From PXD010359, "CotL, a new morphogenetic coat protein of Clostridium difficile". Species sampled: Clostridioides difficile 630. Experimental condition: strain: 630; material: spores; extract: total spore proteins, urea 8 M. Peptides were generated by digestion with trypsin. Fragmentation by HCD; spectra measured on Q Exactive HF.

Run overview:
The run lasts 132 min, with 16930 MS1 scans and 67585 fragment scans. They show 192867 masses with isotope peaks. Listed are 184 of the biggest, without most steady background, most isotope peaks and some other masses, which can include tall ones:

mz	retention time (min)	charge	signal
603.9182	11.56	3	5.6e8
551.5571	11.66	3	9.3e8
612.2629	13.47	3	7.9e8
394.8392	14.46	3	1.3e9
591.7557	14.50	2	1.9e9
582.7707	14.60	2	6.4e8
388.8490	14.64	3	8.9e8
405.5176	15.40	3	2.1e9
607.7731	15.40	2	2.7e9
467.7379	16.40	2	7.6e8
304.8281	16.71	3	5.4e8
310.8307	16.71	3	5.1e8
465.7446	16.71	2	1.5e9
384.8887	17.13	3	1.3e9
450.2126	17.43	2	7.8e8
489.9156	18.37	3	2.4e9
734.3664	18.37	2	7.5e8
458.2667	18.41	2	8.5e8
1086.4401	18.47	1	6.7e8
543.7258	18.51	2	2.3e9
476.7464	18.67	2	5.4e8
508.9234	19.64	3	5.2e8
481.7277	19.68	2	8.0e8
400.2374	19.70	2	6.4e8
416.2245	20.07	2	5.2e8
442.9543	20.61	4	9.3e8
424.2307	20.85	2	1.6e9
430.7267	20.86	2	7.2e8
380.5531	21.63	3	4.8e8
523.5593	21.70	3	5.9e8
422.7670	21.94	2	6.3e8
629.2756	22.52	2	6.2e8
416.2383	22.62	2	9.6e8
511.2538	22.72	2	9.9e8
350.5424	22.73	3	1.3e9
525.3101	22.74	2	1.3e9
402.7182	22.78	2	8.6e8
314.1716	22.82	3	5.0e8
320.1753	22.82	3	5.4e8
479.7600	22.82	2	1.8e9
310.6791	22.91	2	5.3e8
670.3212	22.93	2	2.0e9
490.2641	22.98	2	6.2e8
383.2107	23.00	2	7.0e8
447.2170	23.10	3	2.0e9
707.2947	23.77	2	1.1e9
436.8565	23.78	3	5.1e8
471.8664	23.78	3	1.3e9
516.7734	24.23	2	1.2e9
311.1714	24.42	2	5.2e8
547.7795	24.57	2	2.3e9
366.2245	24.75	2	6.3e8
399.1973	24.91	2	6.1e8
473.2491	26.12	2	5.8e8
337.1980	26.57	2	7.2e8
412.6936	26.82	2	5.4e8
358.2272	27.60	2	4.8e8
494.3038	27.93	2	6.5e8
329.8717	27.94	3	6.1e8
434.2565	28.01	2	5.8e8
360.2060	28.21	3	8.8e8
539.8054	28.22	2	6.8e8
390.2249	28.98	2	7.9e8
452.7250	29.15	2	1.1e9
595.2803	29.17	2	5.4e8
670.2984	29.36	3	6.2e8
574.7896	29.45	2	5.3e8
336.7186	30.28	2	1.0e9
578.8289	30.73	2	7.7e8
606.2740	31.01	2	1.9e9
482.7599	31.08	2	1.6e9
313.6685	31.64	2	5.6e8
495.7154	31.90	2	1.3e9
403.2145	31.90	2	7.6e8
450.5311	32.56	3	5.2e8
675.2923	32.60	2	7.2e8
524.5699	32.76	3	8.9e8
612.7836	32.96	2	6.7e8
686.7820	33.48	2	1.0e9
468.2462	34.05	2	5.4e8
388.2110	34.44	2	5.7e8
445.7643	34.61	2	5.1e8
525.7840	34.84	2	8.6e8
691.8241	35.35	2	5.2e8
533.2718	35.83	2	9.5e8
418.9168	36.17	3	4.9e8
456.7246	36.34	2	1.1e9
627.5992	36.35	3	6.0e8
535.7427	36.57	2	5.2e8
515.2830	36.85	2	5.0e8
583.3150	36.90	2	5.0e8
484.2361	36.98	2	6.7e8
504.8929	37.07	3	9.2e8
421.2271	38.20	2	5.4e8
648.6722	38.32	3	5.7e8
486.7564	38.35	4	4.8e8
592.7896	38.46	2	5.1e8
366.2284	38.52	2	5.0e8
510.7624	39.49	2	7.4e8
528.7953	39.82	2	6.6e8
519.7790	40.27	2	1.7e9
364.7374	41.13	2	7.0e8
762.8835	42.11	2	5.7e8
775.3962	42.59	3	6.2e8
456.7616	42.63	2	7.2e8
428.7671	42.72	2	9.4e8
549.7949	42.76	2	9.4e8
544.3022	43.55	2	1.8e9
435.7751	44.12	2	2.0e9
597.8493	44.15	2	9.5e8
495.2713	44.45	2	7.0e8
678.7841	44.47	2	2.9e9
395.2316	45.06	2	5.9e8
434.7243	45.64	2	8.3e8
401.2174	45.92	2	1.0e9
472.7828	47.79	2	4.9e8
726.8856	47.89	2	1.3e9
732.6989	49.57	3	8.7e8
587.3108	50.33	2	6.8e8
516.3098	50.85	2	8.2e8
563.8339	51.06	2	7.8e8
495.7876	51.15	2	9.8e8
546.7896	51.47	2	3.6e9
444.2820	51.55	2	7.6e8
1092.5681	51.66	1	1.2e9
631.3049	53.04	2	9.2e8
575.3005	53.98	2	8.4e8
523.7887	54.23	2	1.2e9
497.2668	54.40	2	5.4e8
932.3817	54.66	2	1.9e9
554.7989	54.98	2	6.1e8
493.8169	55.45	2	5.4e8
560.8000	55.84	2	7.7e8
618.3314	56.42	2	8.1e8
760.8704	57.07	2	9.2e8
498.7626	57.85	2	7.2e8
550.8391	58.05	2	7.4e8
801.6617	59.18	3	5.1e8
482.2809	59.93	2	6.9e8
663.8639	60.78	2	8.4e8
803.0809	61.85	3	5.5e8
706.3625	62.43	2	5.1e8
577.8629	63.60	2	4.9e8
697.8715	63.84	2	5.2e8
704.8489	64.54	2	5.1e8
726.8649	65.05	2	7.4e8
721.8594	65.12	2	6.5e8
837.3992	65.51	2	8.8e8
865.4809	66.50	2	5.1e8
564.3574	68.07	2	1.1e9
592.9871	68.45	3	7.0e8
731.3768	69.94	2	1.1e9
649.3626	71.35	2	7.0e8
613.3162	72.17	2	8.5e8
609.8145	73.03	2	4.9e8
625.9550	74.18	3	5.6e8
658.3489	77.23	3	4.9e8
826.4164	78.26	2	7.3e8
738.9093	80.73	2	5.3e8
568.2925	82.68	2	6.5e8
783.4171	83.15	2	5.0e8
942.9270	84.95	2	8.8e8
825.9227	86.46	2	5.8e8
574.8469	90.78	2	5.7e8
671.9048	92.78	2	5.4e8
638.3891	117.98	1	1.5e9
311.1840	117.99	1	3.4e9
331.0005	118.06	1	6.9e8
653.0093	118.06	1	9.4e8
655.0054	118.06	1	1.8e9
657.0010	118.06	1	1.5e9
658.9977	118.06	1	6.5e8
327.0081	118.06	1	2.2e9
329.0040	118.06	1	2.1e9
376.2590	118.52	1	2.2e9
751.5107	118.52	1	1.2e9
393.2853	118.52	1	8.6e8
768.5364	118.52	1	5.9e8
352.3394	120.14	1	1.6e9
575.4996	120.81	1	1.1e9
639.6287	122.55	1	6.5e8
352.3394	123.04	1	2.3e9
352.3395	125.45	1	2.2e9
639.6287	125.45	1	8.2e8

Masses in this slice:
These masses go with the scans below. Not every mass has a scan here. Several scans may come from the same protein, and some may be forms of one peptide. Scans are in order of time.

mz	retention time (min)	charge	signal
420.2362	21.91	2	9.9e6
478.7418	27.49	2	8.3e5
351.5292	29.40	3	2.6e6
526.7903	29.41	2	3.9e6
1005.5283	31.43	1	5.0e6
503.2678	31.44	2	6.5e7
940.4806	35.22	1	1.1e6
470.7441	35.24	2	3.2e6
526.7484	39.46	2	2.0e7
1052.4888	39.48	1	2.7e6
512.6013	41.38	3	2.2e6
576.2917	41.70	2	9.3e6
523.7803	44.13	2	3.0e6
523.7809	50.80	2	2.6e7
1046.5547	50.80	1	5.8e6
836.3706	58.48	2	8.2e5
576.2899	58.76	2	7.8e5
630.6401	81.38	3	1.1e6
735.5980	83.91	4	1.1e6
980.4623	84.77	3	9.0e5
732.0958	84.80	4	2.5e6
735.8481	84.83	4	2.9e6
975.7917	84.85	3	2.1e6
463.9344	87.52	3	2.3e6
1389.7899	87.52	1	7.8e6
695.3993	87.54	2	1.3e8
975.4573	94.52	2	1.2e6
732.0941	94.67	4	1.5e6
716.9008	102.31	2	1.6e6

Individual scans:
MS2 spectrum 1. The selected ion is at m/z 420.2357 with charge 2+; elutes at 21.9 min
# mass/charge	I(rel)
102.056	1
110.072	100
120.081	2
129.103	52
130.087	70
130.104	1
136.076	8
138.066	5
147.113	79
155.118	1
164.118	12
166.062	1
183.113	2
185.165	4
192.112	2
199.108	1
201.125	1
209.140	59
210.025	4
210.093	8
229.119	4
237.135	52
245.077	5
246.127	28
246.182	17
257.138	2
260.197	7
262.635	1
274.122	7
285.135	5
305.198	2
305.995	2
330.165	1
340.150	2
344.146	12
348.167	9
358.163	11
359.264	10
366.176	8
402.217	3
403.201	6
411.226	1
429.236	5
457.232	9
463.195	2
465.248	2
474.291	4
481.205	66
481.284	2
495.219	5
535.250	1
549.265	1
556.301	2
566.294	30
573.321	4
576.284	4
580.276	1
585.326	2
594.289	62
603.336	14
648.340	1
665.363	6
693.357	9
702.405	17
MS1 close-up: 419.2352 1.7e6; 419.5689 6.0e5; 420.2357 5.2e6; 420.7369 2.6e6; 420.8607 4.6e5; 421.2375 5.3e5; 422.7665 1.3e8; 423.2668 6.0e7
What it could be: {"HVEDLVK": "firm, 99%"}
Protein: (R)-2-hydroxy-4-methylpentanoate CoA-transferase (hadA, Q5U921)
Interpreted peaks: {"147.113": "y1", "246.182": "y2", "359.264": "y3", "474.291": "y4", "603.336": "y5", "702.405": "y6", "237.135": "b2", "366.176": "b3", "481.205": "b4", "594.289": "b5", "693.357": "b6", "129.103": "y1-H2O", "130.087": "y1-NH3", "585.326": "y5-H2O", "348.167": "b3-H2O", "463.195": "b4-H2O", "576.284": "b5-H2O", "209.140": "a2", "566.294": "a5", "665.363": "a6", "411.226": "p-H2O++", "201.125": "int(VE-CO)", "229.119": "int(VE)", "245.077": "int(ED)", "340.150": "int(EDL-H2O)", "344.146": "int(VED)", "358.163": "int(EDL)", "457.232": "int(VEDL)", "102.056": "imm. E", "110.072": "imm. H"}

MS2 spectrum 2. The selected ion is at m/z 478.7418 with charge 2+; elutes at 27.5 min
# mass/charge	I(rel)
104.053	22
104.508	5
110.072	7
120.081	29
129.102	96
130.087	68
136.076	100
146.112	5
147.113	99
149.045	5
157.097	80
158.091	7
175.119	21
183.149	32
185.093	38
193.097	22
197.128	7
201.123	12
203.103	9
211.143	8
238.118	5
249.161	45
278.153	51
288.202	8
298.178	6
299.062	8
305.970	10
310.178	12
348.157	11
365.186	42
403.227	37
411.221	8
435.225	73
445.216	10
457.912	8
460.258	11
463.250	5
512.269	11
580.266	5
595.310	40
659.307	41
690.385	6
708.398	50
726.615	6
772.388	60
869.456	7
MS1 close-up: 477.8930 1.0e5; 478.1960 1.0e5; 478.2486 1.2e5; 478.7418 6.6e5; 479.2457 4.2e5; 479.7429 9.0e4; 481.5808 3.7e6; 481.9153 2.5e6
What it could be: {"SPLM[Oxidation]TTYK": "firm, 99%"}
Protein: (R)-2-hydroxy-4-methylpentanoate CoA-transferase (hadA, Q5U921)
Interpreted peaks: {"147.113": "y1", "310.178": "y2", "411.221": "y3", "512.269": "y4", "659.307": "y5", "772.388": "y6", "869.456": "y7", "435.225": "y7++", "185.093": "b2", "298.178": "b3", "445.216": "b4", "129.102": "y1-H2O", "130.087": "y1-NH3", "595.310": "y5-CH4SO", "708.398": "y6-CH4SO", "403.227": "y7-CH4SO++", "157.097": "a2", "183.149": "int(PL-CO)", "203.103": "int(TT)", "211.143": "int(PL)", "104.053": "imm. M", "136.076": "imm. Y"}

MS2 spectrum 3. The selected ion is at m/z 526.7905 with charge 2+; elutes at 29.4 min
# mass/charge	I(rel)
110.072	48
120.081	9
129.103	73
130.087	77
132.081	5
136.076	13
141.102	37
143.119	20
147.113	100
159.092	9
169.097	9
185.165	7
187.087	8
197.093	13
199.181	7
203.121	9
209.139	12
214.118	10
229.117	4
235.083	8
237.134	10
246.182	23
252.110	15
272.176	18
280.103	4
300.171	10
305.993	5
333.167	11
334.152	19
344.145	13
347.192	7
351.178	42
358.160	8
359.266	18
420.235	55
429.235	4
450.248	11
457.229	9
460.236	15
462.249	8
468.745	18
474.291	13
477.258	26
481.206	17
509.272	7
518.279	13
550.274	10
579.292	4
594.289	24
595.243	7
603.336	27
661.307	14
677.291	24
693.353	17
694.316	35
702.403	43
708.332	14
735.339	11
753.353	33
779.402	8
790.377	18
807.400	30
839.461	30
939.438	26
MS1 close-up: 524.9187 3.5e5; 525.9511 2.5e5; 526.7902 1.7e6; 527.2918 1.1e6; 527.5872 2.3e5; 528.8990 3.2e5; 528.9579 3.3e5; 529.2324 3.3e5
Against scan 1, the neutral mass is about 213.11 Da heavier. The peaks in common include scan 1's y1, y2, y3, y4, y5 and y6. Moved by the same mass: that scan's b2 to 450.248 (b4 here), b3 to 579.292 (b5 here), b4 to 694.316 (b6 here), b5 to 807.400 (b7 here).
What it could be: {"VNHVEDLVK": "firm, 99%"}
Protein: (R)-2-hydroxy-4-methylpentanoate CoA-transferase (hadA, Q5U921)
Interpreted peaks: {"147.113": "y1", "246.182": "y2", "359.266": "y3", "474.291": "y4", "603.336": "y5", "702.403": "y6", "839.461": "y7", "420.235": "y7++", "477.258": "y8++", "214.118": "b2", "351.178": "b3", "450.248": "b4", "579.292": "b5", "694.316": "b6", "807.400": "b7", "129.103": "y1-H2O", "130.087": "y1-NH3", "468.745": "y8-NH3++", "197.093": "b2-NH3", "333.167": "b3-H2O", "334.152": "b3-NH3", "677.291": "b6-NH3", "790.377": "b7-NH3", "779.402": "a7", "518.279": "p-NH3++", "209.139": "int(HV-CO)", "229.117": "int(VE)", "237.134": "int(HV)", "252.110": "int(NH)", "344.145": "int(VED)", "358.160": "int(EDL)", "457.229": "int(VEDL)", "481.206": "int(HVED)", "110.072": "imm. H"}

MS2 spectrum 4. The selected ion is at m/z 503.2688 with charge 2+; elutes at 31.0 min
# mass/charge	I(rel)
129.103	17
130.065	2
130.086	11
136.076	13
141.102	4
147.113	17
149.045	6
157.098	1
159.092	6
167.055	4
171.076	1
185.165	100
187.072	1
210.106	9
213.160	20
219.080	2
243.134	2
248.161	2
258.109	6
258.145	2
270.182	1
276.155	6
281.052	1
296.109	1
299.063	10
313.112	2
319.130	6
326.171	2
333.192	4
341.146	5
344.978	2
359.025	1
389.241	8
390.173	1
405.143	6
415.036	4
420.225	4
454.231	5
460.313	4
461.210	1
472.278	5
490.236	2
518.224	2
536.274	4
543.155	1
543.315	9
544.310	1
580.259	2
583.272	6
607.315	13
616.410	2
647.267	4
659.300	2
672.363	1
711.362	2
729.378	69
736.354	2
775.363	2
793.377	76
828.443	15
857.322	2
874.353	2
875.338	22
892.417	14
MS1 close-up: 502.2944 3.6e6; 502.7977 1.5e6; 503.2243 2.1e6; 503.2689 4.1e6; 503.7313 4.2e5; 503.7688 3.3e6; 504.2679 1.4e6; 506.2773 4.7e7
What it could be: {"IVGEAM[Oxidation]LEK": "firm, 99%"}
Protein: (R)-2-hydroxy-4-methylpentanoate CoA-transferase (hadA, Q5U921)
Interpreted peaks: {"147.113": "y1", "276.155": "y2", "389.241": "y3", "536.274": "y4", "607.315": "y5", "736.354": "y6", "793.377": "y7", "213.160": "b2", "270.182": "b3", "129.103": "y1-H2O", "130.086": "y1-NH3", "258.145": "y2-H2O", "472.278": "y4-CH4SO", "543.315": "y5-CH4SO", "729.378": "y7-CH4SO", "775.363": "y7-H2O", "828.443": "y8-CH4SO", "185.165": "a2", "157.098": "int(VG)", "187.072": "int(GE)", "219.080": "int(AM[Oxidation])", "243.134": "int(LE)", "258.109": "int(GEA)", "405.143": "int(GEAM[Oxidation])", "461.210": "int(EAM[Oxidation]L)"}

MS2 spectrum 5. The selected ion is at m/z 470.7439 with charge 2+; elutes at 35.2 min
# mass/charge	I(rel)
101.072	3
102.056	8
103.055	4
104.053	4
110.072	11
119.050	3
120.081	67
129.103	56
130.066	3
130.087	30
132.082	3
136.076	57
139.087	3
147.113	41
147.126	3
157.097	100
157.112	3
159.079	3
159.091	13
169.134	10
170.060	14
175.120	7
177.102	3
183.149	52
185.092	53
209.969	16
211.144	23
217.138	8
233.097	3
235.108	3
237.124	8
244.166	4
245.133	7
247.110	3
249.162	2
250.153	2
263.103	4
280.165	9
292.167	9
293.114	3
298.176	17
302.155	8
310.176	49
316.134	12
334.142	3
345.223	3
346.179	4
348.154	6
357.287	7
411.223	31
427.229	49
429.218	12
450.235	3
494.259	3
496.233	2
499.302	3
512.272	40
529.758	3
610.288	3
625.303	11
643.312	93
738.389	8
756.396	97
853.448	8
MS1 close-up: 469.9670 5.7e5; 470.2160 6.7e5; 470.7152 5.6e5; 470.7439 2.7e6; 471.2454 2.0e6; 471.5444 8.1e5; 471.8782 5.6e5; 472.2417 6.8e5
Relative to scan 2, this peptide measures about 16.00 Da lighter. Recurring here: that scan's b2, b3, y1, y2, y3 and y4. Moved by the same mass, divided by the ion's charge: scan 2's b4 to 429.218, y5 to 643.312, y6 to 756.396, y7 to 853.448, y7++ to 427.229.
What it could be: {"SPLMTTYK": "firm, 99%"}
Protein: (R)-2-hydroxy-4-methylpentanoate CoA-transferase (hadA, Q5U921)
Interpreted peaks: {"147.113": "y1", "310.176": "y2", "411.223": "y3", "512.272": "y4", "643.312": "y5", "756.396": "y6", "853.448": "y7", "427.229": "y7++", "185.092": "b2", "298.176": "b3", "429.218": "b4", "129.103": "y1-H2O", "130.087": "y1-NH3", "292.167": "y2-H2O", "494.259": "y4-H2O", "625.303": "y5-H2O", "738.389": "y6-H2O", "280.165": "b3-H2O", "157.097": "a2", "183.149": "int(PL-CO)", "211.144": "int(PL)", "217.138": "int(LM-CO)", "233.097": "int(MT)", "245.133": "int(LM)", "316.134": "int(MTT-H2O)", "334.142": "int(MTT)", "346.179": "int(LMT)", "104.053": "imm. M", "136.076": "imm. Y"}

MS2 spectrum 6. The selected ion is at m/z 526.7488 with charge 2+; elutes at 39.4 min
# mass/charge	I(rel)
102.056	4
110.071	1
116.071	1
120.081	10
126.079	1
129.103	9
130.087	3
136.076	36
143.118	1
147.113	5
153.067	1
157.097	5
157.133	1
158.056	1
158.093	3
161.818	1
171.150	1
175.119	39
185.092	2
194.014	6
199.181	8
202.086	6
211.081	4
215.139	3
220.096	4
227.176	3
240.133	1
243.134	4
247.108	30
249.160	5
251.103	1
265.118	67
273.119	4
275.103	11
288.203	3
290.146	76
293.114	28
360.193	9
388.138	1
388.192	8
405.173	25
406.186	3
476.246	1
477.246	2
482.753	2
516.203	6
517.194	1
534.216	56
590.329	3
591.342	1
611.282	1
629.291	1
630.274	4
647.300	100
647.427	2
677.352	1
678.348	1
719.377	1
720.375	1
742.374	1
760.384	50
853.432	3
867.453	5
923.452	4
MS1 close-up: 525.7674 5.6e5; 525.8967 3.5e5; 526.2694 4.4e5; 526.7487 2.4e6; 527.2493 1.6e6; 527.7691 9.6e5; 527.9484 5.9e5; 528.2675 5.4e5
What it could be: {"EYILEDDR": "firm, 99%"}
Protein: (R)-2-hydroxy-4-methylpentanoate CoA-transferase (hadA, Q5U921)
Interpreted peaks: {"175.119": "y1", "290.146": "y2", "405.173": "y3", "534.216": "y4", "647.300": "y5", "760.384": "y6", "923.452": "y7", "293.114": "b2", "158.093": "y1-NH3", "273.119": "y2-NH3", "516.203": "y4-H2O", "517.194": "y4-NH3", "629.291": "y5-H2O", "630.274": "y5-NH3", "742.374": "y6-H2O", "275.103": "b2-H2O", "102.056": "a1", "265.118": "a2", "199.181": "int(IL-CO)", "215.139": "int(LE-CO)", "227.176": "int(IL)", "243.134": "int(LE)", "136.076": "imm. Y"}

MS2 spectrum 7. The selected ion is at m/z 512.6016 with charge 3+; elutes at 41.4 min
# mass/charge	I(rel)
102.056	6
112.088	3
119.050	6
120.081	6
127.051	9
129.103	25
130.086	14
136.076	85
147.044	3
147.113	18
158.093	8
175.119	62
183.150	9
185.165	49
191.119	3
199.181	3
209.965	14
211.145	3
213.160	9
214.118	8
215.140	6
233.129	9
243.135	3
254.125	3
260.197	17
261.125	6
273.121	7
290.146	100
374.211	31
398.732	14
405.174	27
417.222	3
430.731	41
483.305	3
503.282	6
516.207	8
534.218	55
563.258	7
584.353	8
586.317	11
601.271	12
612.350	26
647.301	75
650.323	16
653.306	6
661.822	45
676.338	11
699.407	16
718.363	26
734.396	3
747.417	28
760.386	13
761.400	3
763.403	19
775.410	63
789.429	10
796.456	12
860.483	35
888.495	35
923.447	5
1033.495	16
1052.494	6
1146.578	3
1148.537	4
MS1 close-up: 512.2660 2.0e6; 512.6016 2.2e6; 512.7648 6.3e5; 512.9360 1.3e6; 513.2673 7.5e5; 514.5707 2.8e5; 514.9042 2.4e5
What it could be: {"VINREYILEDDR isolated at M+1": "firm, 99%"}
Protein: (R)-2-hydroxy-4-methylpentanoate CoA-transferase (hadA, Q5U921)
Interpreted peaks: {"175.119": "y1", "290.146": "y2", "405.174": "y3", "534.218": "y4", "647.301": "y5", "760.386": "y6", "923.447": "y7", "1052.494": "y8", "661.822": "y10++", "718.363": "y11++", "213.160": "b2", "483.305": "b4", "612.350": "b5", "775.410": "b6", "888.495": "b7", "158.093": "y1-NH3", "273.121": "y2-NH3", "516.207": "y4-H2O", "653.306": "y10-NH3++", "185.165": "a2", "584.353": "a5", "747.417": "a6", "215.140": "int(LE-CO)", "243.135": "int(LE)", "563.258": "int(NREY)", "102.056": "imm. E", "112.088": "imm. R-NH3", "136.076": "imm. Y"}

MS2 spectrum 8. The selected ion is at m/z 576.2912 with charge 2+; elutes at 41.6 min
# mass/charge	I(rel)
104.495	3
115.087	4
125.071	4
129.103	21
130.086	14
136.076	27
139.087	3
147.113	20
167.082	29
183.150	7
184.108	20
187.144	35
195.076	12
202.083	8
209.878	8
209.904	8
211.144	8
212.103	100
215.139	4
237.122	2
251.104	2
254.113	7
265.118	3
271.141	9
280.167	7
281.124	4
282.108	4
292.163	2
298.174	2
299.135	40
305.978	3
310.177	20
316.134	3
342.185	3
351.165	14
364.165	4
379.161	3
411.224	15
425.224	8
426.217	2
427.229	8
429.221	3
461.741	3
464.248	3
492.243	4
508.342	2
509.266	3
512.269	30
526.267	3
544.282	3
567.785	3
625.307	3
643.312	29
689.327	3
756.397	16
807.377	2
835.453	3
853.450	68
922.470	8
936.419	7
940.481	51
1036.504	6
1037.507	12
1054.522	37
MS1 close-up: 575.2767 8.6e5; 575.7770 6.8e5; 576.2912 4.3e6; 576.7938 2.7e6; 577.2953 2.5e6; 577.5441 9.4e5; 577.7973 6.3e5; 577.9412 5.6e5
Against scan 5, this peptide measures about 211.09 Da heavier. The peaks in common include that scan's y1, y2, y3, y4, y5, y6, y7 and y7++.
What it could be: {"PNSPLMTTYK": "firm, 99%"}
Protein: (R)-2-hydroxy-4-methylpentanoate CoA-transferase (hadA, Q5U921)
Interpreted peaks: {"147.113": "y1", "310.177": "y2", "411.224": "y3", "512.269": "y4", "643.312": "y5", "756.397": "y6", "853.450": "y7", "427.229": "y7++", "940.481": "y8", "1054.522": "y9", "212.103": "b2", "299.135": "b3", "129.103": "y1-H2O", "130.086": "y1-NH3", "292.163": "y2-H2O", "625.307": "y5-H2O", "922.470": "y8-H2O", "461.741": "y8-H2O++", "1037.507": "y9-NH3", "195.076": "b2-NH3", "281.124": "b3-H2O", "282.108": "b3-NH3", "379.161": "b4-NH3", "492.243": "b5-NH3", "184.108": "a2", "271.141": "a3", "567.785": "p-NH3++", "183.150": "int(PL-CO)", "202.083": "int(NS)", "211.144": "int(PL)", "237.122": "int(TY-CO)", "265.118": "int(TY)", "280.167": "int(SPL-H2O)", "298.174": "int(SPL)", "342.185": "int(PLM)", "544.282": "int(PLMTT)", "136.076": "imm. Y"}

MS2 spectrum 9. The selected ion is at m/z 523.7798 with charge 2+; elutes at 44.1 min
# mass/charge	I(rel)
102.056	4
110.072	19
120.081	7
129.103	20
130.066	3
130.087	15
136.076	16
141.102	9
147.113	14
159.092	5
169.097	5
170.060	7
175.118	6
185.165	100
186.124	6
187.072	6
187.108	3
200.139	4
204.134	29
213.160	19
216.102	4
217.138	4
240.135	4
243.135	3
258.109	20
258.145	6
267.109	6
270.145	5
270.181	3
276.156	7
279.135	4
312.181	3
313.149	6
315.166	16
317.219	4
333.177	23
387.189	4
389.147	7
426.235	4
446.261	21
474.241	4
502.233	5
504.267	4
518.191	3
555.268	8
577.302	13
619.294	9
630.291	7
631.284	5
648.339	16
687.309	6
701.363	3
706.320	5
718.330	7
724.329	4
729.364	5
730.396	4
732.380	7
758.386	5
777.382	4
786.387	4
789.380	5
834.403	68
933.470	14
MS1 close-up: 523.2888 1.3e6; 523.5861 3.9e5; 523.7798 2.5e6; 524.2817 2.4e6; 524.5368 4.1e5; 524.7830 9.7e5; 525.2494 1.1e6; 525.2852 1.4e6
What it could be: {"IVGEAMLE[Carbamidomethyl]K": "tentative, 45%", "IVGEAMLEK[Carbamidomethyl]": "speculative, 25%"}
The peaks do not settle the modification site.
Protein: (R)-2-hydroxy-4-methylpentanoate CoA-transferase (hadA, Q5U921), if the peptide is right
Interpreted peaks, taking the likeliest candidate: {"147.113": "y1", "333.177": "y2", "446.261": "y3", "577.302": "y4", "648.339": "y5", "777.382": "y6", "834.403": "y7", "933.470": "y8", "213.160": "b2", "270.181": "b3", "129.103": "y1-H2O", "130.087": "y1-NH3", "315.166": "y2-H2O", "185.165": "a2", "187.072": "int(GE)", "258.109": "int(GEA)", "389.147": "int(GEAM)", "502.233": "int(AMLE[Carbamidomethyl])", "102.056": "imm. E"}

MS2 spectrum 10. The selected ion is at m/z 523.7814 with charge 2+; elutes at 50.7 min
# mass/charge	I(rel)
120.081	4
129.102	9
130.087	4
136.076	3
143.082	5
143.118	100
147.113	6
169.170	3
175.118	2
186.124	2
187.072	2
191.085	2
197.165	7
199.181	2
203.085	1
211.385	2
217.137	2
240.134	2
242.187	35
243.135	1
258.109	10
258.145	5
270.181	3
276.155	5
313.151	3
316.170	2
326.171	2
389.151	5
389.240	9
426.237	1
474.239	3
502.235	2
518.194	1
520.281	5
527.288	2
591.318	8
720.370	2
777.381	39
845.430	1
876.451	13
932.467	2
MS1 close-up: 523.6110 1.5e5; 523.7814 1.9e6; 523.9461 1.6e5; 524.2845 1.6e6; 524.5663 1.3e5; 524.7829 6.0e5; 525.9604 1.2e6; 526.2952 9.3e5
Against scan 4, this peptide measures about 41.03 Da heavier. Shared peaks include that scan's y1, y2 and y3. Shifted by that mass: that scan's y6 to 777.381 (y7 here).
What it could be: {"[Carbamidomethyl]-IVGEAMLEK": "good, 90%"}
Protein: (R)-2-hydroxy-4-methylpentanoate CoA-transferase (hadA, Q5U921)
Interpreted peaks: {"147.113": "y1", "276.155": "y2", "389.240": "y3", "520.281": "y4", "591.318": "y5", "777.381": "y7", "876.451": "y8", "270.181": "b2", "527.288": "b5", "129.102": "y1-H2O", "130.087": "y1-NH3", "258.145": "y2-H2O", "143.118": "a1", "242.187": "a2", "187.072": "int(GE)", "203.085": "int(AM)", "243.135": "int(LE)", "258.109": "int(GEA)", "316.170": "int(AML)", "389.151": "int(GEAM)"}

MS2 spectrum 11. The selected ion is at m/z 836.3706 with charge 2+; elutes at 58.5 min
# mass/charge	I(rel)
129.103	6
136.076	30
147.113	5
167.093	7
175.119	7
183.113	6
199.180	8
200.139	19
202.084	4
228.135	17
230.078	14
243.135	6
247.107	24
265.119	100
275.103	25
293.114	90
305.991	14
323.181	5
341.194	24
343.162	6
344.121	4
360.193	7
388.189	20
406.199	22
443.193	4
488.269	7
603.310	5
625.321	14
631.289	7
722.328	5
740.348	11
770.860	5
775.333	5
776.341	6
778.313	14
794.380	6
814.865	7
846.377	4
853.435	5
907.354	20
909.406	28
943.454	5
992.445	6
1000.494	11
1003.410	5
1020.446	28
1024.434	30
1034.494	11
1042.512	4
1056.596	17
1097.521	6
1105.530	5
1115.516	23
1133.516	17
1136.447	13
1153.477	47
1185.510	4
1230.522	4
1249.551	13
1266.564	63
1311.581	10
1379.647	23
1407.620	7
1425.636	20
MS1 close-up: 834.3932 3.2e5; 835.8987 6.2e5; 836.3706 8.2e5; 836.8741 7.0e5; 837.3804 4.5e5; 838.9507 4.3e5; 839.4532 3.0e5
Compared with scan 6, this peptide measures about 619.24 Da heavier. Shared peaks include that scan's b2. Moved by the same mass: that scan's y1 to 794.380 (y6 here), y2 to 909.406 (y7 here), y3 to 1024.434 (y8 here), y4 to 1153.477 (y9 here), y5 to 1266.564 (y10 here).
What it could be: {"EYILEDDRYNNID": "good, 90%"}
Protein: (R)-2-hydroxy-4-methylpentanoate CoA-transferase (hadA, Q5U921)
Interpreted peaks: {"794.380": "y6", "909.406": "y7", "1024.434": "y8", "1153.477": "y9", "1266.564": "y10", "1379.647": "y11", "293.114": "b2", "406.199": "b3", "1311.581": "b10", "1425.636": "b11", "343.162": "y3-H2O", "1136.447": "y9-NH3", "275.103": "b2-H2O", "388.189": "b3-H2O", "1407.620": "b11-H2O", "265.119": "a2", "200.139": "int(NI-CO)", "228.135": "int(NI)", "243.135": "int(LE)", "136.076": "imm. Y"}

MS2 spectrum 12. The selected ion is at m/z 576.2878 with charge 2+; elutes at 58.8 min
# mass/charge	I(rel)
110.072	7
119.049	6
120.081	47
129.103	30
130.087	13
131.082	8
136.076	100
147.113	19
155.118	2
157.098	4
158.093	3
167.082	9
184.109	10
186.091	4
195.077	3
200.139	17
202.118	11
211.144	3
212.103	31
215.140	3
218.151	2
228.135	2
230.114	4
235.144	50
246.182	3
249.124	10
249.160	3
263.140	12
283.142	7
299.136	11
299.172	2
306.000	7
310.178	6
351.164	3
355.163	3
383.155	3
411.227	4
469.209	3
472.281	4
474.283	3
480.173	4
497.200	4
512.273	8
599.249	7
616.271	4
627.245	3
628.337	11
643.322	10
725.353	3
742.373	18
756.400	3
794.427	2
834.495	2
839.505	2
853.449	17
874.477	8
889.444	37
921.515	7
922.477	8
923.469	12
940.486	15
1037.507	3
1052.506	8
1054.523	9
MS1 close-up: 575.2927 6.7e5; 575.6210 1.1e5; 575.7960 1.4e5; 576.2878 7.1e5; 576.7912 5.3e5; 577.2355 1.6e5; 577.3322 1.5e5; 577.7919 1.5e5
The same precursor as scan 8, but 17 min later. The peaks in common include that scan's y2, y3, y4, y5, y6, y7, y8 and y9.
What it could be: {"PNSPLMTTYK": "good, 90%"}
Protein: (R)-2-hydroxy-4-methylpentanoate CoA-transferase (hadA, Q5U921)
Interpreted peaks: {"147.113": "y1", "310.178": "y2", "411.227": "y3", "512.273": "y4", "643.322": "y5", "756.400": "y6", "853.449": "y7", "940.486": "y8", "1054.523": "y9", "212.103": "b2", "299.136": "b3", "129.103": "y1-H2O", "130.087": "y1-NH3", "922.477": "y8-H2O", "923.469": "y8-NH3", "1037.507": "y9-NH3", "195.077": "b2-NH3", "184.109": "a2", "211.144": "int(PL)", "136.076": "imm. Y"}

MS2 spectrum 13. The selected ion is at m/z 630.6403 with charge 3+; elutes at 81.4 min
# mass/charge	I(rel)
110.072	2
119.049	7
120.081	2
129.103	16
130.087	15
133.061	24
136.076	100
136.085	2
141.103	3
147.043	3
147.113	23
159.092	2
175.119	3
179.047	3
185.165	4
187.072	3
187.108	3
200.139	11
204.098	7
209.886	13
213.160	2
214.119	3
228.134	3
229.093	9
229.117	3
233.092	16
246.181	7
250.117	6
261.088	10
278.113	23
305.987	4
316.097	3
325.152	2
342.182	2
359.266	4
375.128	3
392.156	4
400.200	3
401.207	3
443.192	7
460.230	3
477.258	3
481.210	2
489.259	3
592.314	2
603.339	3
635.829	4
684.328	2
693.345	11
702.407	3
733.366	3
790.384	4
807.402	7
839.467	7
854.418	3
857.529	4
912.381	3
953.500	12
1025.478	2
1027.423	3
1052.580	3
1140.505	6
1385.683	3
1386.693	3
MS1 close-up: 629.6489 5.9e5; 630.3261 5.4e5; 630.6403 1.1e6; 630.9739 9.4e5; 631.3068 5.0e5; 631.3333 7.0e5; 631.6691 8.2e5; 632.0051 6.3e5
Compared with scan 3, the neutral mass is about 837.33 Da heavier. Recurring here: scan 3's y1, y2, y3, y5, y6, y7 and y8++.
What it could be: {"YNNIDSMVNHVEDLVK": "firm, 99%"}
Protein: (R)-2-hydroxy-4-methylpentanoate CoA-transferase (hadA, Q5U921)
Interpreted peaks: {"147.113": "y1", "246.181": "y2", "359.266": "y3", "603.339": "y5", "702.407": "y6", "839.467": "y7", "953.500": "y8", "477.258": "y8++", "1052.580": "y9", "592.314": "y10++", "635.829": "y11++", "1385.683": "y12", "693.345": "y12++", "278.113": "b2", "392.156": "b3", "129.103": "y1-H2O", "130.087": "y1-NH3", "684.328": "y12-H2O++", "261.088": "b2-NH3", "375.128": "b3-NH3", "250.117": "a2", "185.165": "int(LV-CO)", "200.139": "int(NI-CO)", "213.160": "int(LV)", "214.119": "int(VN)", "228.134": "int(NI)", "229.093": "int(NN)", "229.117": "int(ID)", "342.182": "int(NNI)", "110.072": "imm. H", "136.076": "imm. Y", "1386.693": "y12 isotope"}

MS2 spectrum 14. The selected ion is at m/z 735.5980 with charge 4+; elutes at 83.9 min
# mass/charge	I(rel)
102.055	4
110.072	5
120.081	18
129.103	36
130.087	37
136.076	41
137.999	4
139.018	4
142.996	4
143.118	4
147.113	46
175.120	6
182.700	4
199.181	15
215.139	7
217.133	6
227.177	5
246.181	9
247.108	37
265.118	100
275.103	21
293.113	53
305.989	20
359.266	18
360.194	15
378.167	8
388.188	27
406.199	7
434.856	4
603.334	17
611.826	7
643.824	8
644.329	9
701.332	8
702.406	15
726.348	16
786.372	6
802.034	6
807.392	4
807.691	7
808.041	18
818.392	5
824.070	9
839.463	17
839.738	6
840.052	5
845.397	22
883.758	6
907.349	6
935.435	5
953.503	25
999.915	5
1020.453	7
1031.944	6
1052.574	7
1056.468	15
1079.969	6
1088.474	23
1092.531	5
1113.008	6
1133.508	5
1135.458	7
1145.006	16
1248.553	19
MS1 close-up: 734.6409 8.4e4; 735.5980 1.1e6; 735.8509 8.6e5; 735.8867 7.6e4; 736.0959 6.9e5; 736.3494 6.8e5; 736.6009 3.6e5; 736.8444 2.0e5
Compared with scan 13, this peptide measures about 1049.46 Da heavier. Shared peaks include that scan's y1, y2, y3, y5, y6, y7, y8 and y9.
What it could be: {"EYILEDDRYNNIDSM[Oxidation]VNHVEDLVK": "firm, 99%"}
Protein: (R)-2-hydroxy-4-methylpentanoate CoA-transferase (hadA, Q5U921)
Interpreted peaks: {"147.113": "y1", "246.181": "y2", "359.266": "y3", "603.334": "y5", "702.406": "y6", "839.463": "y7", "953.503": "y8", "1052.574": "y9", "643.824": "y11++", "701.332": "y12++", "726.348": "y18+++", "845.397": "y21+++", "293.113": "b2", "406.199": "b3", "129.103": "y1-H2O", "130.087": "y1-NH3", "611.826": "y11-CH4SO++", "275.103": "b2-H2O", "388.188": "b3-H2O", "102.055": "a1", "265.118": "a2", "199.181": "int(IL-CO)", "227.177": "int(IL)", "110.072": "imm. H", "136.076": "imm. Y", "644.329": "y11++ isotope"}

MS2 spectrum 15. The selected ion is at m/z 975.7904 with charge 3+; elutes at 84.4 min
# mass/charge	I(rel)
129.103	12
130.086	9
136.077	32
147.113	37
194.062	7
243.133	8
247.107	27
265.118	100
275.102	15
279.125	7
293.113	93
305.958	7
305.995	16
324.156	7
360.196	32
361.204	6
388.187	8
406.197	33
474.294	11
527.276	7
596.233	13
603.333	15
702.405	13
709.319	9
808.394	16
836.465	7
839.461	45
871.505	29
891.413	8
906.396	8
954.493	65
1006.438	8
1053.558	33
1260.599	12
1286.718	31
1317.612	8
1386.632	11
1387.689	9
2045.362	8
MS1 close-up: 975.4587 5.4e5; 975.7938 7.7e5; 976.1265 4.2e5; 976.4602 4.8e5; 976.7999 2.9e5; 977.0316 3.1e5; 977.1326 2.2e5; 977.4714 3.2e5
What it could be: {"EYILEDDRYNNIDSMVN[Deamidated]HVEDLVK isolated at M+1": "good, 90%"}
Protein: (R)-2-hydroxy-4-methylpentanoate CoA-transferase (hadA, Q5U921)
Interpreted peaks: {"147.113": "y1", "474.294": "y4", "603.333": "y5", "702.405": "y6", "839.461": "y7", "954.493": "y8", "1053.558": "y9", "527.276": "y9++", "1386.632": "y12", "293.113": "b2", "406.197": "b3", "129.103": "y1-H2O", "130.086": "y1-NH3", "275.102": "b2-H2O", "388.187": "b3-H2O", "265.118": "a2", "243.133": "int(LE)", "136.077": "imm. Y"}

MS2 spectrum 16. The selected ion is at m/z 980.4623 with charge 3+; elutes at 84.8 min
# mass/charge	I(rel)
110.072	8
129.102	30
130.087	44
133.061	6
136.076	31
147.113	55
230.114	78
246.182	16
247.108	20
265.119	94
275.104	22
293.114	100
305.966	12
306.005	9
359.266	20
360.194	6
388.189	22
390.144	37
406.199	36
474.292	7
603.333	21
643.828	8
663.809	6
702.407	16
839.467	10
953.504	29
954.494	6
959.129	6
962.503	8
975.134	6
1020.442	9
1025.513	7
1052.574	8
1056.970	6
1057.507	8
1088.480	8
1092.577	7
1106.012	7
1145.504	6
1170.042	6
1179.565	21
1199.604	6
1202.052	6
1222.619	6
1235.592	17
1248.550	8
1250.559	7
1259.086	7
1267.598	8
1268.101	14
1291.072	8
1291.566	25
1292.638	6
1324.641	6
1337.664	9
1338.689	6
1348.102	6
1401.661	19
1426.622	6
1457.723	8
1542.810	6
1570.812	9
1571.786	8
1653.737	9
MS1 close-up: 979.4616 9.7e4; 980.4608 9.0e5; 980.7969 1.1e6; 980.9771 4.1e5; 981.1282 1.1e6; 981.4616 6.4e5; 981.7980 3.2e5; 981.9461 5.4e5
The same neutral mass as scan 14, at another charge. The peaks in common include that scan's y2, y3, y5, y6, y7, y8, y9 and y11++.
What it could be: {"EYILEDDRYNNIDSM[Oxidation]VNHVEDLVK": "firm, 99%"}
Protein: (R)-2-hydroxy-4-methylpentanoate CoA-transferase (hadA, Q5U921)
Interpreted peaks: {"147.113": "y1", "246.182": "y2", "359.266": "y3", "474.292": "y4", "603.333": "y5", "702.407": "y6", "839.467": "y7", "953.504": "y8", "1052.574": "y9", "1199.604": "y10", "643.828": "y11++", "1401.661": "y12", "1267.598": "y21++", "293.114": "b2", "406.199": "b3", "1653.737": "b13", "1291.072": "b21++", "129.102": "y1-H2O", "130.087": "y1-NH3", "1337.664": "y12-CH4SO", "1202.052": "y20-H2O++", "1235.592": "y21-CH4SO++", "1259.086": "y21-NH3++", "275.104": "b2-H2O", "388.189": "b3-H2O", "265.119": "a2", "959.129": "p-CH4SO+++", "110.072": "imm. H", "136.076": "imm. Y", "1268.101": "y21++ isotope"}

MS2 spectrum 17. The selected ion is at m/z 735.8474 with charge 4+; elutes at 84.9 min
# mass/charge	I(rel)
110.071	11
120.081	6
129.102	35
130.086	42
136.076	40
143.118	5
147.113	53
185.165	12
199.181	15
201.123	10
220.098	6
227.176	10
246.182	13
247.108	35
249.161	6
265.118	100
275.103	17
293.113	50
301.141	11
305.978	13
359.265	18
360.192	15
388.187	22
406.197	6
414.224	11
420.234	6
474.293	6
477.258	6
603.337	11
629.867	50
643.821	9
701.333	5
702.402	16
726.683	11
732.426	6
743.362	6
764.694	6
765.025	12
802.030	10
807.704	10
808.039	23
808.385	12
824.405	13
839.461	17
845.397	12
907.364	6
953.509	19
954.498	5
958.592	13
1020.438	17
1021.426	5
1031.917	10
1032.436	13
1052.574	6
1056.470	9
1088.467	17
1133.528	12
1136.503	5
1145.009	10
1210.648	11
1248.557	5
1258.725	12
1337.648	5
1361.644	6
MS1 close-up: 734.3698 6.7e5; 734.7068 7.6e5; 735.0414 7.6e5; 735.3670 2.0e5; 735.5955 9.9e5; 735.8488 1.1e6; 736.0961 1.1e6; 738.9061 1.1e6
What it could be: {"EYILEDDRYNNIDSM[Oxidation]VNHVEDLVK isolated at M+1": "fair, 75%", "EYILEDDRYNN[Deamidated]IDSM[Oxidation]VNHVEDLVK": "speculative, 10%", "EYILEDDRYN[Deamidated]NIDSM[Oxidation]VNHVEDLVK": "speculative, 10%"}
Either deamidation, or the instrument picked a heavier isotope.
Protein: (R)-2-hydroxy-4-methylpentanoate CoA-transferase (hadA, Q5U921)
Interpreted peaks, taking the likeliest candidate: {"147.113": "y1", "246.182": "y2", "359.265": "y3", "474.293": "y4", "603.337": "y5", "702.402": "y6", "839.461": "y7", "420.234": "y7++", "953.509": "y8", "477.258": "y8++", "1052.574": "y9", "643.821": "y11++", "701.333": "y12++", "764.694": "y19+++", "807.704": "y20+++", "845.397": "y21+++", "293.113": "b2", "406.197": "b3", "129.102": "y1-H2O", "130.086": "y1-NH3", "275.103": "b2-H2O", "388.187": "b3-H2O", "265.118": "a2", "199.181": "int(IL-CO)", "227.176": "int(IL)", "110.071": "imm. H", "136.076": "imm. Y", "765.025": "y19+++ isotope", "808.039": "y20+++ isotope"}

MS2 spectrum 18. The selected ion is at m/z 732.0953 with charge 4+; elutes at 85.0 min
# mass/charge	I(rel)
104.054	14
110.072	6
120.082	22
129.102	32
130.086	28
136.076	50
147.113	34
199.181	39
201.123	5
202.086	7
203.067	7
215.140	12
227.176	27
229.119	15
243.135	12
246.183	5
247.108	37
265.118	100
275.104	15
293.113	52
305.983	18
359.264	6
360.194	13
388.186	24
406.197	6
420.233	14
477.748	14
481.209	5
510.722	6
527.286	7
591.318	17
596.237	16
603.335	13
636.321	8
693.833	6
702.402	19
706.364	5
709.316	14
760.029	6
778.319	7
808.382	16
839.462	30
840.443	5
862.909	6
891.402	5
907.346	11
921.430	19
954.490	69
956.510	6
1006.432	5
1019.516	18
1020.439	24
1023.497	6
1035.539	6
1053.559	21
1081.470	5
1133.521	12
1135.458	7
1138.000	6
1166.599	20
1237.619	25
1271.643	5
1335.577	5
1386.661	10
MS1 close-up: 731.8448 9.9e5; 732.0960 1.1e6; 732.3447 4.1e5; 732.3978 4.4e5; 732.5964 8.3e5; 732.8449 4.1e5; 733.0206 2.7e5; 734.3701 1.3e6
What it could be: {"EYILEDDRYNNIDSMVN[Deamidated]HVEDLVK isolated at M+1": "good, 90%"}
Protein: (R)-2-hydroxy-4-methylpentanoate CoA-transferase (hadA, Q5U921)
Interpreted peaks: {"147.113": "y1", "246.183": "y2", "359.264": "y3", "603.335": "y5", "702.402": "y6", "839.462": "y7", "420.233": "y7++", "954.490": "y8", "477.748": "y8++", "1053.559": "y9", "527.286": "y9++", "636.321": "y11++", "1386.661": "y12", "693.833": "y12++", "293.113": "b2", "406.197": "b3", "129.102": "y1-H2O", "130.086": "y1-NH3", "1035.539": "y9-H2O", "1166.599": "y10-H2O", "275.104": "b2-H2O", "388.186": "b3-H2O", "265.118": "a2", "199.181": "int(IL-CO)", "201.123": "int(ID-CO)", "203.067": "int(DS)", "215.140": "int(LE-CO)", "227.176": "int(IL)", "229.119": "int(ID)", "243.135": "int(LE)", "104.054": "imm. M", "110.072": "imm. H", "136.076": "imm. Y"}

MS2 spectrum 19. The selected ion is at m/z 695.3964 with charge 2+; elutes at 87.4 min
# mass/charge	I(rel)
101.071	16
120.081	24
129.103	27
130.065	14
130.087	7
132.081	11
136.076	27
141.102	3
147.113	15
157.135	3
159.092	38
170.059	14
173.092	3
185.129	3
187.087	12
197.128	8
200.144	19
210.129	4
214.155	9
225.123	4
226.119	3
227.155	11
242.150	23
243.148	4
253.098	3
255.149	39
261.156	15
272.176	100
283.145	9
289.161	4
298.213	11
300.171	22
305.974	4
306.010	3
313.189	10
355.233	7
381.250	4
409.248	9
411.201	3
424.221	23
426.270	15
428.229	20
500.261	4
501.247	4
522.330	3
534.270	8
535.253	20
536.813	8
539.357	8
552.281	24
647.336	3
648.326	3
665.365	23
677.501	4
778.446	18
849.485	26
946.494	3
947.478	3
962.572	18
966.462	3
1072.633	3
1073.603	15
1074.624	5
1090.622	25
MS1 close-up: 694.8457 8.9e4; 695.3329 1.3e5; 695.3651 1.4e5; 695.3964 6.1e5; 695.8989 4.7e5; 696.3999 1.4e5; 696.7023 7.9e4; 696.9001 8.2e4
What it could be: {"WIQLALIQYNK": "firm, 99%"}
Protein: (R)-2-hydroxy-4-methylpentanoate CoA-transferase (hadA, Q5U921)
Interpreted peaks: {"147.113": "y1", "261.156": "y2", "424.221": "y3", "552.281": "y4", "665.365": "y5", "778.446": "y6", "849.485": "y7", "962.572": "y8", "1090.622": "y9", "300.171": "b2", "428.229": "b3", "129.103": "y1-H2O", "130.087": "y1-NH3", "243.148": "y2-H2O", "534.270": "y4-H2O", "535.253": "y4-NH3", "1073.603": "y9-NH3", "411.201": "b3-NH3", "272.176": "a2", "157.135": "int(LA-CO)", "185.129": "int(LA)", "214.155": "int(IQ-CO)", "242.150": "int(IQ)", "298.213": "int(LAL)", "313.189": "int(QLA)", "355.233": "int(IQL)", "426.270": "int(IQLA)", "101.071": "imm. Q", "136.076": "imm. Y", "159.092": "imm. W"}

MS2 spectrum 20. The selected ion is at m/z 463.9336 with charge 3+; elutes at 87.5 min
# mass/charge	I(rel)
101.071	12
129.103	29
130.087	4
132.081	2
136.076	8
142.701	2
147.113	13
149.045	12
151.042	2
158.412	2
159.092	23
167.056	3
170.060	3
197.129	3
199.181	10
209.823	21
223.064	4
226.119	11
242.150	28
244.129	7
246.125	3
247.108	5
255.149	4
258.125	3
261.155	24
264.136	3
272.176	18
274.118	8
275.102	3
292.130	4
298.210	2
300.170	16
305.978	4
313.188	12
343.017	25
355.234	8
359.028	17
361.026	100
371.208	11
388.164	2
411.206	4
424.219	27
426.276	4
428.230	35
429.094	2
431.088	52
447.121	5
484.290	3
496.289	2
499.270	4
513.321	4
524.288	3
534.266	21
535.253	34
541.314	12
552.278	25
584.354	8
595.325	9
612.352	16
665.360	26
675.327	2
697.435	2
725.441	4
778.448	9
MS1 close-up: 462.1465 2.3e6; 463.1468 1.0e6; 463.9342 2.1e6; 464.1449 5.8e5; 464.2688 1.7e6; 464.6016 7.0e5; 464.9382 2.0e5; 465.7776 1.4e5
The same neutral mass as scan 19, at another charge and at about the same time. Shared peaks include scan 19's b2, b3, y1, y2, y3, y4, y5 and y6.
What it could be: {"WIQLALIQYNK": "firm, 99%"}
Protein: (R)-2-hydroxy-4-methylpentanoate CoA-transferase (hadA, Q5U921)
Interpreted peaks: {"147.113": "y1", "261.155": "y2", "424.219": "y3", "552.278": "y4", "665.360": "y5", "778.448": "y6", "300.170": "b2", "428.230": "b3", "541.314": "b4", "612.352": "b5", "725.441": "b6", "129.103": "y1-H2O", "130.087": "y1-NH3", "244.129": "y2-NH3", "534.266": "y4-H2O", "535.253": "y4-NH3", "411.206": "b3-NH3", "524.288": "b4-NH3", "595.325": "b5-NH3", "272.176": "a2", "513.321": "a4", "584.354": "a5", "697.435": "a6", "242.150": "int(IQ)", "264.136": "int(QY-CO)", "292.130": "int(QY)", "298.210": "int(LAL)", "313.188": "int(QLA)", "355.234": "int(IQL)", "101.071": "imm. Q", "136.076": "imm. Y", "159.092": "imm. W"}

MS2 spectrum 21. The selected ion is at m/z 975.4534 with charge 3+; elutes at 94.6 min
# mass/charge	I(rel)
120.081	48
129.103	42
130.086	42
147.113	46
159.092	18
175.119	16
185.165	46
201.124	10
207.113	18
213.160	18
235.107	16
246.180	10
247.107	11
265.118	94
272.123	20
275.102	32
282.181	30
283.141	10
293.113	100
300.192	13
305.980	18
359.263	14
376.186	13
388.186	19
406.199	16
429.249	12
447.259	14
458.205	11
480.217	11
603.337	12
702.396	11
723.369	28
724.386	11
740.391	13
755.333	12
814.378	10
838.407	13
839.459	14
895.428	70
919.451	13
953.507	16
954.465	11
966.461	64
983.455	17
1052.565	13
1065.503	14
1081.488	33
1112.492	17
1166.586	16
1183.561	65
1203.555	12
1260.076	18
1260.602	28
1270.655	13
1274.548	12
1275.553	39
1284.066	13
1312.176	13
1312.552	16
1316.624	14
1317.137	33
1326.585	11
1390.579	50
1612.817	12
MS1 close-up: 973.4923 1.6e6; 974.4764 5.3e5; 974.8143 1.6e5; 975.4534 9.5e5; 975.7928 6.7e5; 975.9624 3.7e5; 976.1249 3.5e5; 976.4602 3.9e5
Relative to scan 14, the neutral mass is about 15.02 Da lighter. Recurring here: that scan's y1, y2, y3, y5, y6, y7, y8 and y9.
What it could be: {"EYILEDDRYN[Deamidated]NIDSMVNHVEDLVK": "good, 85%", "EYILEDDRYNN[Deamidated]IDSMVNHVEDLVK": "speculative, 10%"}
The peaks do not settle the modification site.
Protein: (R)-2-hydroxy-4-methylpentanoate CoA-transferase (hadA, Q5U921)
Interpreted peaks, taking the likeliest candidate: {"147.113": "y1", "246.180": "y2", "359.263": "y3", "603.337": "y5", "702.396": "y6", "839.459": "y7", "953.507": "y8", "1052.565": "y9", "1270.655": "y11", "1612.817": "y14", "1203.555": "y20++", "1260.076": "y21++", "1316.624": "y22++", "293.113": "b2", "406.199": "b3", "1312.552": "b10", "129.103": "y1-H2O", "130.086": "y1-NH3", "1166.586": "y10-NH3", "275.102": "b2-H2O", "388.186": "b3-H2O", "1274.548": "b21-H2O++", "265.118": "a2", "480.217": "int(NHVE)", "1317.137": "y22++ isotope"}

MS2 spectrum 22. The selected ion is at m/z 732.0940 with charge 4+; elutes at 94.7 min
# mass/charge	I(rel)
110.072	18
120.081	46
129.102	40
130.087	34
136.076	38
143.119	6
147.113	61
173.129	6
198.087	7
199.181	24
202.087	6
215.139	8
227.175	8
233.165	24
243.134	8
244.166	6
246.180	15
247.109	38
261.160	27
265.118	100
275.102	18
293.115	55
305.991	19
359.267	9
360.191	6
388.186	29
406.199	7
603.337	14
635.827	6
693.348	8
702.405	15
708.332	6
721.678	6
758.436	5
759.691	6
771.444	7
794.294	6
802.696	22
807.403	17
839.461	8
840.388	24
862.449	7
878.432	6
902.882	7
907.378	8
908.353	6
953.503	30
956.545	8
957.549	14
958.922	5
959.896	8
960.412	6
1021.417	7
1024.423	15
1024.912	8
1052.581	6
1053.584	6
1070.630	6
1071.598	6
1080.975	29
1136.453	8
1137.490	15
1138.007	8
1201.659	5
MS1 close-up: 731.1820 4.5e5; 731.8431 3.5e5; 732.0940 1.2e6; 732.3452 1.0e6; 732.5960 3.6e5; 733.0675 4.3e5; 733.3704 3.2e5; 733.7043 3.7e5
What it could be: {"EYILEDDRYNN[Deamidated]IDSMVNHVEDLVK isolated at M+1": "fair, 75%", "EYILEDDRYN[Deamidated]NIDSMVNHVEDLVK isolated at M+1": "speculative, 10%"}
Protein: (R)-2-hydroxy-4-methylpentanoate CoA-transferase (hadA, Q5U921)
Interpreted peaks, taking the likeliest candidate: {"147.113": "y1", "246.180": "y2", "359.267": "y3", "603.337": "y5", "702.405": "y6", "839.461": "y7", "953.503": "y8", "1052.581": "y9", "635.827": "y11++", "693.348": "y12++", "807.403": "y14++", "759.691": "y19+++", "802.696": "y20+++", "840.388": "y21+++", "293.115": "b2", "406.199": "b3", "129.102": "y1-H2O", "130.087": "y1-NH3", "275.102": "b2-H2O", "388.186": "b3-H2O", "265.118": "a2", "199.181": "int(IL-CO)", "215.139": "int(LE-CO)", "227.175": "int(IL)", "243.134": "int(LE)", "110.072": "imm. H", "136.076": "imm. Y", "1053.584": "y9 isotope"}

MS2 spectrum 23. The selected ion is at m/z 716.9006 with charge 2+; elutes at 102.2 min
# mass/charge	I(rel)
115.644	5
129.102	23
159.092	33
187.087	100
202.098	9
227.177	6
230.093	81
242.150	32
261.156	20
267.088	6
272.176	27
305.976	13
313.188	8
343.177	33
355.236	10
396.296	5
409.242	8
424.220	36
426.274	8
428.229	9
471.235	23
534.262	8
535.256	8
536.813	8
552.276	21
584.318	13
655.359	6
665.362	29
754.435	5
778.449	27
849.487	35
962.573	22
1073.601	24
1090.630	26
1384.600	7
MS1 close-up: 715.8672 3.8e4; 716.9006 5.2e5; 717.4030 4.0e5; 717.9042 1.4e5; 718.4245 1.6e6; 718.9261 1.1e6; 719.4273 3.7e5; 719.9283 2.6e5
Against scan 20, this peptide measures about 43.01 Da heavier. Recurring here: scan 20's y2, y3, y4, y5 and y6. Moved by the same mass: scan 20's b2 to 343.177, b3 to 471.235, b4 to 584.318, b5 to 655.359.
What it could be: {"[Carbamyl]-WIQLALIQYNK": "good, 90%"}
Protein: (R)-2-hydroxy-4-methylpentanoate CoA-transferase (hadA, Q5U921)
Interpreted peaks: {"261.156": "y2", "424.220": "y3", "552.276": "y4", "665.362": "y5", "778.449": "y6", "849.487": "y7", "962.573": "y8", "1090.630": "y9", "230.093": "b1", "343.177": "b2", "471.235": "b3", "584.318": "b4", "655.359": "b5", "129.102": "y1-H2O", "535.256": "y4-NH3", "1073.601": "y9-NH3", "202.098": "a1", "227.177": "int(LI)", "242.150": "int(IQ)", "313.188": "int(QLA)", "355.236": "int(IQL)", "426.274": "int(IQLA)", "159.092": "imm. W"}

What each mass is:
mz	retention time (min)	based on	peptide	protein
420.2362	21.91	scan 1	HVEDLVK	hadA
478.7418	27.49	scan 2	SPLM[Oxidation]TTYK	hadA
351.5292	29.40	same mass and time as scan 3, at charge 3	VNHVEDLVK	hadA
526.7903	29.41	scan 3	VNHVEDLVK	hadA
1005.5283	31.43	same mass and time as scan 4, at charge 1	IVGEAM[Oxidation]LEK	hadA
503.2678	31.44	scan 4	IVGEAM[Oxidation]LEK	hadA
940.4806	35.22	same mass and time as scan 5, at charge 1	SPLMTTYK	hadA
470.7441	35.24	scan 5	SPLMTTYK	hadA
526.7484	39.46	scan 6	EYILEDDR	hadA
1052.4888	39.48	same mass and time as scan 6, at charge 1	EYILEDDR	hadA
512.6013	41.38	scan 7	VINREYILEDDR isolated at M+1	hadA
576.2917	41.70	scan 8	PNSPLMTTYK	hadA
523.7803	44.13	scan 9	IVGEAMLE[Carbamidomethyl]K (only a guess)	hadA, if the peptide is right
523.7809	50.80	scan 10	[Carbamidomethyl]-IVGEAMLEK	hadA
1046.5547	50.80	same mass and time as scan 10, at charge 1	[Carbamidomethyl]-IVGEAMLEK	hadA
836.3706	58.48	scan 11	EYILEDDRYNNID	hadA
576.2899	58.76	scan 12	PNSPLMTTYK	hadA
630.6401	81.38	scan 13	YNNIDSMVNHVEDLVK	hadA
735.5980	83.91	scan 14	EYILEDDRYNNIDSM[Oxidation]VNHVEDLVK	hadA
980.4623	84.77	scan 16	EYILEDDRYNNIDSM[Oxidation]VNHVEDLVK	hadA
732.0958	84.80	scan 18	EYILEDDRYNNIDSMVN[Deamidated]HVEDLVK isolated at M+1	hadA
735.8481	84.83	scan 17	EYILEDDRYNNIDSM[Oxidation]VNHVEDLVK isolated at M+1 (uncertain)	hadA
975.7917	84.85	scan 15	EYILEDDRYNNIDSMVN[Deamidated]HVEDLVK isolated at M+1	hadA
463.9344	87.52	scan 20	WIQLALIQYNK	hadA
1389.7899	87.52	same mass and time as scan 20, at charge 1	WIQLALIQYNK	hadA
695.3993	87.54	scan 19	WIQLALIQYNK	hadA
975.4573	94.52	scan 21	EYILEDDRYN[Deamidated]NIDSMVNHVEDLVK (site uncertain)	hadA
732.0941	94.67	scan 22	EYILEDDRYNN[Deamidated]IDSMVNHVEDLVK isolated at M+1 (uncertain)	hadA
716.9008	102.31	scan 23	[Carbamyl]-WIQLALIQYNK	hadA

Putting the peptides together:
- Scans 1, 2, 3, 4, 5, 6, 7, 8, 10, 11, 12, 13, 14, 15, 16, 17, 18, 19, 20, 21, 22 and 23: 11 peptides of (R)-2-hydroxy-4-methylpentanoate CoA-transferase (hadA, Q5U921). These scans cover residues 230-239, 245-255 and 263-299 of its 399 residues. Scan 9 may belong here too.